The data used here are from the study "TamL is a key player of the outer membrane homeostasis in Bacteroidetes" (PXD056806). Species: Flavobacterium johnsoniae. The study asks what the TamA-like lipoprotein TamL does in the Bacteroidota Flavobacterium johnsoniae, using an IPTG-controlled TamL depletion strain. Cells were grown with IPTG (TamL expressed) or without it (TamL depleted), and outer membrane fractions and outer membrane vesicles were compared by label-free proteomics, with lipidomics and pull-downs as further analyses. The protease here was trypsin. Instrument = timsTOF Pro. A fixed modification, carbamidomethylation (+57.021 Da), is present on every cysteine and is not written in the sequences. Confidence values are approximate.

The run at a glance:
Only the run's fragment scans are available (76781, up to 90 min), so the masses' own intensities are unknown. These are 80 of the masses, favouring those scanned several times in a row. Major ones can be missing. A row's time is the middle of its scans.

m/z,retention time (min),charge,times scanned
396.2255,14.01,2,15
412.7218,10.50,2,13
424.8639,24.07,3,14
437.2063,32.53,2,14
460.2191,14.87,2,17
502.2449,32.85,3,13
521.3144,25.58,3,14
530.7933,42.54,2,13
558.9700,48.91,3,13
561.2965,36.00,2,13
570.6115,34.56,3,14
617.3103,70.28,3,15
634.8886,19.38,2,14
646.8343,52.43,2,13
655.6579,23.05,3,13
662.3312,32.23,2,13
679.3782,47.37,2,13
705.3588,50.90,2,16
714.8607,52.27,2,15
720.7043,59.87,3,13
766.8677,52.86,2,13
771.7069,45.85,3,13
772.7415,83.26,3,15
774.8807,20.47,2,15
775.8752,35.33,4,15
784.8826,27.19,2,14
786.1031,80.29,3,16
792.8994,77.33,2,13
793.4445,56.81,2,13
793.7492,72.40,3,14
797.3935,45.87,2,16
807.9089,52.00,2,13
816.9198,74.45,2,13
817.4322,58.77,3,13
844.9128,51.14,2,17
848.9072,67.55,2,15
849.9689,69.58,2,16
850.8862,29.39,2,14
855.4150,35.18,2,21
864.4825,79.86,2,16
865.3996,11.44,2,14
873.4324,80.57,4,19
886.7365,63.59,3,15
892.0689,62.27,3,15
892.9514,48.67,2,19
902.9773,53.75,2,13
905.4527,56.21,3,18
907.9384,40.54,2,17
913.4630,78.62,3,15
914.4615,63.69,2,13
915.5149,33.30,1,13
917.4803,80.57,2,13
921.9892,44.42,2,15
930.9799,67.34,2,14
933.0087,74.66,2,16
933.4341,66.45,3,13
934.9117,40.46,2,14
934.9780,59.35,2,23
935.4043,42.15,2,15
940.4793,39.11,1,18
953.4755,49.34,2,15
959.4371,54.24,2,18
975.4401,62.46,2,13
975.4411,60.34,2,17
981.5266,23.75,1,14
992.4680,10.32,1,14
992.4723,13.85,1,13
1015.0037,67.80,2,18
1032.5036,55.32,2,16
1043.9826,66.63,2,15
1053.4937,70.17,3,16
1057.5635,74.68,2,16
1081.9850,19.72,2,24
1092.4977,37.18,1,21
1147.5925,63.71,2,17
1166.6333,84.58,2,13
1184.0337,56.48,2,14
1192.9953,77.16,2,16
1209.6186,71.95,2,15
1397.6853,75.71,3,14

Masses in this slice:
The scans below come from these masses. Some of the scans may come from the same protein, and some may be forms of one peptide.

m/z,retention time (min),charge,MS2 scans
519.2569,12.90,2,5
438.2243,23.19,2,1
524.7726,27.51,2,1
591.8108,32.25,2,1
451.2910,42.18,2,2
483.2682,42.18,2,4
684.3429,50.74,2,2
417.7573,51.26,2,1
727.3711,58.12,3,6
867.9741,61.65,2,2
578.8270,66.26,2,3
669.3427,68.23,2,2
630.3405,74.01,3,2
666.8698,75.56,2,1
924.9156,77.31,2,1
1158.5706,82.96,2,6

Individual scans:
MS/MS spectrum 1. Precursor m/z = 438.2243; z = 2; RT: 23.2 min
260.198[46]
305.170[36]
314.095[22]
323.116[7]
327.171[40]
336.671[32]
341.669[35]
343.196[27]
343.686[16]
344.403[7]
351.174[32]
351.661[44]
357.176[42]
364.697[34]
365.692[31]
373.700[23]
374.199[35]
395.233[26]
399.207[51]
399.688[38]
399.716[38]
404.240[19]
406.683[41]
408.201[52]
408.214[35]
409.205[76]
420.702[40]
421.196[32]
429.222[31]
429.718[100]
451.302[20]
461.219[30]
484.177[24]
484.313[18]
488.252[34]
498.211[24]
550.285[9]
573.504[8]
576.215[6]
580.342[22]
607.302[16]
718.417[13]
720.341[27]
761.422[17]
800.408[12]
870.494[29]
Labelled peaks: no assignments
Leading candidate: unknown

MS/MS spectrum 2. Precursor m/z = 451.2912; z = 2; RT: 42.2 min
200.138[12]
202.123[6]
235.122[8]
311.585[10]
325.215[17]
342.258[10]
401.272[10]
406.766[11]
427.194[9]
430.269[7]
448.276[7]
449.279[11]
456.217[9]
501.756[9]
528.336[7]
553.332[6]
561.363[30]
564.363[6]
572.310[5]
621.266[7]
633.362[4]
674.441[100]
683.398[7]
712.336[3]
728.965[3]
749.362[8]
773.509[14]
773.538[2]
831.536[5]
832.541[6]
Labelled peaks:
y_6 674.441
y_5 561.363
y_7 773.509
a_2 200.138
Leading candidate: QVITLLSK
Certainty: probable, 90%
Protein: YobI-like P-loop NTPase domain-containing protein (Fjoh_3146, A5FF60)

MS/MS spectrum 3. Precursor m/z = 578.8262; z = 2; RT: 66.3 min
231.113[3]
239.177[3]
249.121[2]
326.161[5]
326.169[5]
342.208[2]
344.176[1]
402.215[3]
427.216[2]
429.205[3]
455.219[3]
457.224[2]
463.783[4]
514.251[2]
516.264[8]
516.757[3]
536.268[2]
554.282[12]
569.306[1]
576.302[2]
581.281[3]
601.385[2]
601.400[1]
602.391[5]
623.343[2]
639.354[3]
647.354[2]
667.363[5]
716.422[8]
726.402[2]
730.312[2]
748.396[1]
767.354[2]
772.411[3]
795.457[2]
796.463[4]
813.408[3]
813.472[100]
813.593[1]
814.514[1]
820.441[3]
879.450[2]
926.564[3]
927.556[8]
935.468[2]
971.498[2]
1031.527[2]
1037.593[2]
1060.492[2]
Labelled peaks:
y_7 813.472
int(PDLEV) 554.282
y_6 716.422
b_3-H2O 326.169
int(PDLEVI) 667.363
y_8 2+ 463.783
y_8 926.564
y_7-H2O 795.457
y_5 601.385
int(TLPD) 427.216
b_8-H2O 879.450
b_3 344.176
Leading candidate: ETLPDLEVIK
Certainty: probable, 90%
Protein: Cof-like hydrolase (SAMN05444388_12112, A0A1M5VXY7)

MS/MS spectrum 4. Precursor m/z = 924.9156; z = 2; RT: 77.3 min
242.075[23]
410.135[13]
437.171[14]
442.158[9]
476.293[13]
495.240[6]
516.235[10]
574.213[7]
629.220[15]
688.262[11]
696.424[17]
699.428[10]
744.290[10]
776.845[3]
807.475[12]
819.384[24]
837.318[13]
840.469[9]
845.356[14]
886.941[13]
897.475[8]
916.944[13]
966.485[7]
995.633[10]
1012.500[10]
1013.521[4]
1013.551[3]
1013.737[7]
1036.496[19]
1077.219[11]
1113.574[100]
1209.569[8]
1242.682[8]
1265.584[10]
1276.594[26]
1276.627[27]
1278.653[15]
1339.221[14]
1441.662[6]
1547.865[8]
Labelled peaks:
y_9 1113.574
y_10 1276.627
int(YTN(+0.98)G) 437.171
b_3 410.135
b_6 837.318
y_8 1012.500
y_6 840.469
y_7 897.475
Leading candidate: YDMYYTN(+0.98)GLELFYR
Certainty: favoured, 80%
Competing matches: something unlisted, outside chance, 20%
Protein: Lipid A deacylase LpxR family protein (SAMN05444388_111132, A0A1M5TH62), if the peptide is right

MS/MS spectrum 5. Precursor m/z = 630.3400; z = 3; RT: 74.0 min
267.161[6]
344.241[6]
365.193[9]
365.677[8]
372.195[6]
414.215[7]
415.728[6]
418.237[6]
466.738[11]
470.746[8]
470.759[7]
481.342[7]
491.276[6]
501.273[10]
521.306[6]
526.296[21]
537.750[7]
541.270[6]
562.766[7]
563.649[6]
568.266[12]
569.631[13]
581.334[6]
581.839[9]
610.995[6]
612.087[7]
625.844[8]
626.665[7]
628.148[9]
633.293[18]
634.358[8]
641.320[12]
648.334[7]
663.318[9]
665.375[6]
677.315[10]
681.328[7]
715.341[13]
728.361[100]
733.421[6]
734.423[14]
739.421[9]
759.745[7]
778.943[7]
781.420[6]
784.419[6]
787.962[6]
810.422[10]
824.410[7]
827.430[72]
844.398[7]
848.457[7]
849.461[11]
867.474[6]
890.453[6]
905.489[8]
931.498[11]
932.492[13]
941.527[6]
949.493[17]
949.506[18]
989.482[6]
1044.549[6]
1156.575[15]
Labelled peaks:
y_6 728.361
y_7 827.430
y_4 526.296
b_9 949.493
y_10 1156.575
y_5 641.320
b_9-H2O 931.498
b_9-NH3 2+ 466.738
b_6 634.358
y_12-NH3 2+ 648.334
y_7 2+ 414.215
y_8 2+ 470.759
y_15 2+ 824.410
b_8 848.457
b_8-H2O 2+ 415.728
b_7 733.421
b_11 2+ 581.334
Leading candidate: KLTFSGVDTLVSDLEHK
Certainty: secure, 99%
Protein: Phosphoenolpyruvate carboxylase (SAMN05444388_11547, A0A1M5UYW8)

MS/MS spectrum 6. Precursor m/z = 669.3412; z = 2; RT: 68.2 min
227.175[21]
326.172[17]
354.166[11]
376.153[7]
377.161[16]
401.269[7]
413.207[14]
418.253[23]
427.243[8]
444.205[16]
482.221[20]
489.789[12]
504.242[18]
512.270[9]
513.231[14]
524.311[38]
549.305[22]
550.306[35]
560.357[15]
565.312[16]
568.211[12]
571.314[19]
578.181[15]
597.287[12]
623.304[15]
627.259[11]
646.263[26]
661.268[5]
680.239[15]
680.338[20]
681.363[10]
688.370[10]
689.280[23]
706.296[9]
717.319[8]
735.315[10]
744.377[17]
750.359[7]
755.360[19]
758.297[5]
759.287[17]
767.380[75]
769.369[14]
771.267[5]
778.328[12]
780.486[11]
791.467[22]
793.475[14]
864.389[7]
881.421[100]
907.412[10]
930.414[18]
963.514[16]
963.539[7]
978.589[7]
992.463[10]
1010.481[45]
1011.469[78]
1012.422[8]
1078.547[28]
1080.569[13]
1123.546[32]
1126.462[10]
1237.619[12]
Labelled peaks:
y_8 881.421
y_7 767.380
y_10 1123.546
y_5 549.305
y_6 680.338
b_5 571.314
int(LENS) 444.205
y_9-H2O 992.463
y_7-NH3 750.359
y_8-NH3 864.389
Leading candidate: TLLENSMMSLAK
Certainty: secure, 99%
Protein: Phosphoenolpyruvate carboxylase (SAMN05444388_11547, A0A1M5UYW8)

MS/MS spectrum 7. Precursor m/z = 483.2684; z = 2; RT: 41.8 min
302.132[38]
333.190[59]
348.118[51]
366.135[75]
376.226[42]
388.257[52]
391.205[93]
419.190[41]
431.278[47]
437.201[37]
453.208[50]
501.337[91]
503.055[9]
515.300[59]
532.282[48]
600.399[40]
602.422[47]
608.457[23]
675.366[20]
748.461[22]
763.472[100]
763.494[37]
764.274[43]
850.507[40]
Labelled peaks: no assignments
Leading candidate: no peptide assigned

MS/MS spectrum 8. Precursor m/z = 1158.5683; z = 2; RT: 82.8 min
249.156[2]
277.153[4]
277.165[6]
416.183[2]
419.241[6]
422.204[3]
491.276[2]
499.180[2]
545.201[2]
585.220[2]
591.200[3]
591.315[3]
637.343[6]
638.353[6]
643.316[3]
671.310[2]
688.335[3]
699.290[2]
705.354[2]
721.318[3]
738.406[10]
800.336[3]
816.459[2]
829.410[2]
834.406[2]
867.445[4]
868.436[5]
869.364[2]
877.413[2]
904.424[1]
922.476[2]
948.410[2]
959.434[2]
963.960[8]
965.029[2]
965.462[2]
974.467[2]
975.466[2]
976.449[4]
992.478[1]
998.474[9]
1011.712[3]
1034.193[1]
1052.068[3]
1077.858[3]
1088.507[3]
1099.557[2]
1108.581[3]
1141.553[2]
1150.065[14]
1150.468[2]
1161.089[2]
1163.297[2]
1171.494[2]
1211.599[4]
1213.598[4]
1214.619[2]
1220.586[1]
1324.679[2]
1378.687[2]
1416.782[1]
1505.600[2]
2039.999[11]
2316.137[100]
Labelled peaks:
prec 2316.137
prec-NH3 2+ 1150.065
y_18 2039.999
y_6 738.406
y_8 998.474
y_17 2+ 963.960
y_3 419.241
y_5 637.343
b_2 277.153
y_7 867.445
y_10 1211.599
b_5 591.315
b_6-NH3 688.335
b_10-NH3 1088.507
a_2 249.156
b_6 705.354
y_11 1324.679
b_9-H2O 974.467
b_7 834.406
y_12-NH3 1378.687
b_9 992.478
Leading candidate: YIISNNESALNVMETFAMIR
Certainty: secure, 99%
Protein: Phosphoenolpyruvate carboxylase (SAMN05444388_11547, A0A1M5UYW8)

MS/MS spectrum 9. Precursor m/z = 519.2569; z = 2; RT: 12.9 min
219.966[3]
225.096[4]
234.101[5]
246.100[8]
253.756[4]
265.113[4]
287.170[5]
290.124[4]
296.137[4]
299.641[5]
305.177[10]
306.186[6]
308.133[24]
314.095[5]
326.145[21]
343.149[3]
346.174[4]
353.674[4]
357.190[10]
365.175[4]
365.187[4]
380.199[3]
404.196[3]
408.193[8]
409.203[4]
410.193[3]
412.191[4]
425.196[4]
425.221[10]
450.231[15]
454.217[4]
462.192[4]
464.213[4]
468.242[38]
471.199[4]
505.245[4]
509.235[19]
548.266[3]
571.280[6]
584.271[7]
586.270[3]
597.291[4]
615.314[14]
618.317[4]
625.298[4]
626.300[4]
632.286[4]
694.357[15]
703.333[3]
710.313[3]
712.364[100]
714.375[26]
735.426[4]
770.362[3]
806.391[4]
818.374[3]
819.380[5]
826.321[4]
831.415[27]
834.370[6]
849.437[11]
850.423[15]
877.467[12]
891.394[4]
Labelled peaks:
y_6 712.364
y_4 468.242
y_7-H2O 831.415
b_3-H2O 308.133
b_3 326.145
int(PFYT) 509.235
y_4-H2O 450.231
y_6-H2O 694.357
y_5 615.314
y_7 849.437
y_3 305.177
y_7 2+ 425.221
int(PFY) 408.193
b_7 834.370
y_3-H2O 287.170
int(SH) 225.096
b_8 891.394
Leading candidate: TSHPFYTGK
Certainty: secure, 99%
Protein: 50S ribosomal protein L31 (SAMN05444388_10390, A0A1M5KIG2)

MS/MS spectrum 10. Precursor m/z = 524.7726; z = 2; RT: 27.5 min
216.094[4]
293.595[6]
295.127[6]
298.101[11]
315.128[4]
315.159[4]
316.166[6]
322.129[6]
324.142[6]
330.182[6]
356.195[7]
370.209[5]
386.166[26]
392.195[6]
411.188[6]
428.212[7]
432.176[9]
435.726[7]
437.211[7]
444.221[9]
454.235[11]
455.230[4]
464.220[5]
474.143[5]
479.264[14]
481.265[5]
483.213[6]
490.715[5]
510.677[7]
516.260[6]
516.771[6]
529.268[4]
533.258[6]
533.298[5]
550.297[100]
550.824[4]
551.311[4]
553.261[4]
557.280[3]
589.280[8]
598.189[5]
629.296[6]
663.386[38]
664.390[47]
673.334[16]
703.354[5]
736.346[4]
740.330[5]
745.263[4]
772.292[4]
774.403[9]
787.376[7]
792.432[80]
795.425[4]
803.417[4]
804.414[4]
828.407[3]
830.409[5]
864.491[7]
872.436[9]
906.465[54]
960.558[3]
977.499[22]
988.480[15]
Labelled peaks:
y_5 550.297
y_7 792.432
y_8 906.465
y_6 663.386
b_4 386.166
y_9 977.499
y_4 479.264
y_7-H2O 774.403
int(ANEL) 428.212
prec-NH3 2+ 516.260
int(ANE) 315.128
b_6-NH3 553.261
Leading candidate: AANELAFQGK
Certainty: secure, 99%
Protein: NADH dehydrogenase subunit L (nuoL, A5FKJ6)

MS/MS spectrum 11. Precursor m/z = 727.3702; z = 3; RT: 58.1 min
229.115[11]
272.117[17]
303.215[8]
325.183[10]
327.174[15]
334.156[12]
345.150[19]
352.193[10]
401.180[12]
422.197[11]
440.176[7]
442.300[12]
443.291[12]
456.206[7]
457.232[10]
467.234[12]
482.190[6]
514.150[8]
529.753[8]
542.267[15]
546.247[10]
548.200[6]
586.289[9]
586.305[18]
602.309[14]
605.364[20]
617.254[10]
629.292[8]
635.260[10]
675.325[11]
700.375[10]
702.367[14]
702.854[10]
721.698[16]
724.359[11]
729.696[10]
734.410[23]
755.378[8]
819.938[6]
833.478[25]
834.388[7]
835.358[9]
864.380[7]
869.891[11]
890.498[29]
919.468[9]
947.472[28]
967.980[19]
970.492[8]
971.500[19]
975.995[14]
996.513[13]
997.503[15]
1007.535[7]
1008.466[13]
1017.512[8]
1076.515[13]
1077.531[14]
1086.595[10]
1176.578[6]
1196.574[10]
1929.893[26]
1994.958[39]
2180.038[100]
Labelled peaks:
y_8 890.498
b_9 947.472
y_7 833.478
y_6 734.410
y_5 605.364
b_18 2+ 967.980
prec-NH3 3+ 721.698
b_10 1076.515
y_18 2+ 996.513
y_4 442.300
b_16 2+ 869.891
y_10-H2O 1086.595
int(IEVD) 457.232
b_6-H2O 586.289
b_10-H2O 2+ 529.753
b_19 2+ 1017.512
b_8 834.388
Leading candidate: STADTKETIEVDGVEYPVVK
Certainty: secure, 99%
Protein: 50S ribosomal protein L31 (SAMN05444388_10390, A0A1M5KIG2)

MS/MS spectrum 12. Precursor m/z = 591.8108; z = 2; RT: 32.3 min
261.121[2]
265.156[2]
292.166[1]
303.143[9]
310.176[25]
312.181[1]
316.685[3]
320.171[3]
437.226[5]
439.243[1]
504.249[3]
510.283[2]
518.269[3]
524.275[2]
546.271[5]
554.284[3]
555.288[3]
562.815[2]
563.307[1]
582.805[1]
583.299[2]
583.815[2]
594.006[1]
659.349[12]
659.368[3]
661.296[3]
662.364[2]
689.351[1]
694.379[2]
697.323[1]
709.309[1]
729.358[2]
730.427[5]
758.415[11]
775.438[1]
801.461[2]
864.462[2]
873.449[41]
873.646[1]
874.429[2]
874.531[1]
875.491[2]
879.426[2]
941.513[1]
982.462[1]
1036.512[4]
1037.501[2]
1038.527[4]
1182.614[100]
Labelled peaks:
prec 1182.614
b_7 873.449
y_2 310.176
b_5 659.349
b_6 758.415
b_2-NH3 303.143
b_7 2+ 437.226
b_4 546.271
a_6 730.427
b_8 1036.512
b_2 320.171
a_4 518.269
int(PELVD) 554.284
y_8 2+ 510.283
prec-NH3 2+ 583.299
y_4 524.275
y_2-H2O 292.166
prec-H2O 2+ 582.805
Leading candidate: YRPELVDYK
Certainty: secure, 99%
Protein: Cof-like hydrolase (SAMN05444388_12112, A0A1M5VXY7)

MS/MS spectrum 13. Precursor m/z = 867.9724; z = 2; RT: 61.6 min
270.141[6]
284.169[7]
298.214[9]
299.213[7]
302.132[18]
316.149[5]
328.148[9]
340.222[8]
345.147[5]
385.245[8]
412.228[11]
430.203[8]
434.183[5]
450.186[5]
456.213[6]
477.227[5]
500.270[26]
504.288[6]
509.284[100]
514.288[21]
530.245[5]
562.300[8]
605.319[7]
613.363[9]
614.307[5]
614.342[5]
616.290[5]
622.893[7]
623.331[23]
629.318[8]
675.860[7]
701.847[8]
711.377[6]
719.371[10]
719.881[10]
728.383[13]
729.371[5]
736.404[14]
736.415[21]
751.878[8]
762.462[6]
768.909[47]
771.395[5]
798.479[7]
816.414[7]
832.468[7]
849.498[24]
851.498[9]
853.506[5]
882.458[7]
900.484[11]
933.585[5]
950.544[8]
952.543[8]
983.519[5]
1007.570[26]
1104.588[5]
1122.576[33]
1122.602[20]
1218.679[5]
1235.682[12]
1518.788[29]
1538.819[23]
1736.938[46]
Labelled peaks:
y_4 509.284
y_14 2+ 768.909
y_14-H2O 1518.788
b_5 500.270
y_9 1007.570
y_7 849.498
y_5 623.331
y_6 736.415
y_10 1122.602
b_7 728.383
y_11 1235.682
y_3 412.228
y_13 2+ 719.371
b_3 298.214
b_6 613.363
b_4 385.245
y_8 950.544
y_2 284.169
y_12 2+ 675.860
y_7-NH3 832.468
y_9 2+ 504.288
int(SDL) 316.149
y_10-H2O 1104.588
Leading candidate: VVVSDLDGTLLNPQHK
Certainty: secure, 99%
Protein: Cof-like hydrolase (SAMN05444388_12112, A0A1M5VXY7)

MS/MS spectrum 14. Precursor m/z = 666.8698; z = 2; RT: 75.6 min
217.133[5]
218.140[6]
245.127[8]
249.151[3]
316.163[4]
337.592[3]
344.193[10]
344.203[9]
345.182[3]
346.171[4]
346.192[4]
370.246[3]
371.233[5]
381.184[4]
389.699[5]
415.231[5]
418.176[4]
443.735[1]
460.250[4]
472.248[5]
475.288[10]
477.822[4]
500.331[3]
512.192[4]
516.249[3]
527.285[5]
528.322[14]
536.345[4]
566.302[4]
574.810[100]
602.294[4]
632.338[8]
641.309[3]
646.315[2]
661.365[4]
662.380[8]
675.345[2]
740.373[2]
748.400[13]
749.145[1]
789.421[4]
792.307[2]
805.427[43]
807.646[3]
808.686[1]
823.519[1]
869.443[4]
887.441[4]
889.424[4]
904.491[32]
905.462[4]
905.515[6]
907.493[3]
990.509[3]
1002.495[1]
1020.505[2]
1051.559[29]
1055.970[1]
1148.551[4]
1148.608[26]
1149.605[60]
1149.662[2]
Labelled peaks:
y_10 2+ 574.810
y_7 805.427
y_8 904.491
y_9 1051.559
y_10 1148.608
b_5 528.322
y_6 748.400
y_4 475.288
int(PF) 245.127
int(PF-CO) 217.133
y_3-NH3 371.233
int(GSWS) 418.176
y_5 661.365
y_3-H2O 370.246
Leading candidate: AIPFVGSWSQLK
Certainty: secure, 99%
Protein: Phosphoenolpyruvate carboxylase (SAMN05444388_11547, A0A1M5UYW8)

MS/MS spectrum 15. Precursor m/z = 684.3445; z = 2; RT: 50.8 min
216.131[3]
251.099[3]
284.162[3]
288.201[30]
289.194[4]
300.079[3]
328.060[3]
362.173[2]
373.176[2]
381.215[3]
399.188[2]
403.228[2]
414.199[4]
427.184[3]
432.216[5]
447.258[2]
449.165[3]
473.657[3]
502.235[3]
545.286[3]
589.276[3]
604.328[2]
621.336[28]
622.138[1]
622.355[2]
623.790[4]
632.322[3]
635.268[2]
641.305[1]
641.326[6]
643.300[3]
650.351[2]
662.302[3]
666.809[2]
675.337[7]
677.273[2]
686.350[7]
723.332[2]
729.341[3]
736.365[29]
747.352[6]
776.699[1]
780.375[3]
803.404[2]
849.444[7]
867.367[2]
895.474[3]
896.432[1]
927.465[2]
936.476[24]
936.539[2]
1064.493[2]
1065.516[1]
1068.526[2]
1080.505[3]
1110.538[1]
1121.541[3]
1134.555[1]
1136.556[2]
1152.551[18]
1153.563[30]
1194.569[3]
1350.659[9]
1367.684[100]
Labelled peaks:
prec 1367.684
y_2 288.201
y_6 736.365
y_5 621.336
y_8 936.476
y_10 1152.551
y_7 849.444
prec-H2O 2+ 675.337
b_7 747.352
b_4-H2O 414.199
b_2 216.131
b_6 632.322
int(DFAD) 449.165
b_7-H2O 729.341
y_3 403.228
a_6 604.328
y_10-H2O 1134.555
y_9 1065.516
Leading candidate: SKSESLDFADLR
Certainty: secure, 99%
Protein: Phosphoenolpyruvate carboxylase (SAMN05444388_11547, A0A1M5UYW8)

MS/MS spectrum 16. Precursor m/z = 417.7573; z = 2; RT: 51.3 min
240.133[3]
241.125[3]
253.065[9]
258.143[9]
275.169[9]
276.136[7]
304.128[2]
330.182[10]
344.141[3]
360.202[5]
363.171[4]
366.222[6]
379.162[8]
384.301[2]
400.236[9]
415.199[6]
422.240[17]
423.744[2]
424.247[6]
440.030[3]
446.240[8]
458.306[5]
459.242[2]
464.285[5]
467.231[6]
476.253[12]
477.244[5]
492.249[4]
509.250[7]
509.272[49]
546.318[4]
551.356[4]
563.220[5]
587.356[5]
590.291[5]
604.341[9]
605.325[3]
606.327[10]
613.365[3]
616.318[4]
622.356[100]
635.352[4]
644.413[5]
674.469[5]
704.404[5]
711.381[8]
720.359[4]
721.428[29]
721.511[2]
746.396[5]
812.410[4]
Labelled peaks:
y_5 622.356
y_4 509.272
y_6 721.428
y_3 422.240
int(LSFQ) 476.253
y_2-NH3 258.143
y_5-H2O 604.341
y_2 275.169
int(FQ) 276.136
y_6-NH3 704.404
y_4-NH3 492.249
y_5-NH3 605.325
Leading candidate: LVLSFQK
Certainty: secure, 99%
Protein: Uncharacterized protein (SAMN05444388_108187, A0A1M5RL73)

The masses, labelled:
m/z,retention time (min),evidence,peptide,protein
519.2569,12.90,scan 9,TSHPFYTGK,50S ribosomal protein L31 (A0A1M5KIG2)
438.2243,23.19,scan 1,no label,-
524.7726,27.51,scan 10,AANELAFQGK,nuoL
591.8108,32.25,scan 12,YRPELVDYK,Cof-like hydrolase (A0A1M5VXY7)
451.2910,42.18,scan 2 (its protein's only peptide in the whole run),QVITLLSK,YobI-like P-loop NTPase domain-containing protein (A5FF60) (rests on one peptide)
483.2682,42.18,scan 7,no label,-
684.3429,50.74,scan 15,SKSESLDFADLR,Phosphoenolpyruvate carboxylase (A0A1M5UYW8)
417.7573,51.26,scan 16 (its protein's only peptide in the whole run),LVLSFQK,Uncharacterized protein (A0A1M5RL73) (rests on one peptide)
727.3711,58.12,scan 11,STADTKETIEVDGVEYPVVK,50S ribosomal protein L31 (A0A1M5KIG2)
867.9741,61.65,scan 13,VVVSDLDGTLLNPQHK,Cof-like hydrolase (A0A1M5VXY7)
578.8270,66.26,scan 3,ETLPDLEVIK,Cof-like hydrolase (A0A1M5VXY7)
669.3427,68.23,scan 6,TLLENSMMSLAK,Phosphoenolpyruvate carboxylase (A0A1M5UYW8)
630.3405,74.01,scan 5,KLTFSGVDTLVSDLEHK,Phosphoenolpyruvate carboxylase (A0A1M5UYW8)
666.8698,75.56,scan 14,AIPFVGSWSQLK,Phosphoenolpyruvate carboxylase (A0A1M5UYW8)
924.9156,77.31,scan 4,YDMYYTN(+0.98)GLELFYR (uncertain),"Lipid A deacylase LpxR family protein (A0A1M5TH62), if the peptide is right"
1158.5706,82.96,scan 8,YIISNNESALNVMETFAMIR,Phosphoenolpyruvate carboxylase (A0A1M5UYW8)

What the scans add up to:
- Scans 3, 12 and 13: 3 peptides of Cof-like hydrolase (SAMN05444388_12112, A0A1M5VXY7). These scans cover residues 14-29, 138-146 and 249-258 of its 281 residues.
- Scans 5, 6, 8, 14 and 15: 5 peptides of Phosphoenolpyruvate carboxylase (SAMN05444388_11547, A0A1M5UYW8). These scans cover residues 282-298, 443-462, 680-703 and 740-751 of its 861 residues.
- Scans 9 and 11: 2 peptides of 50S ribosomal protein L31 (SAMN05444388_10390, A0A1M5KIG2). These scans cover residues 28-47 and 53-61 of its 84 residues.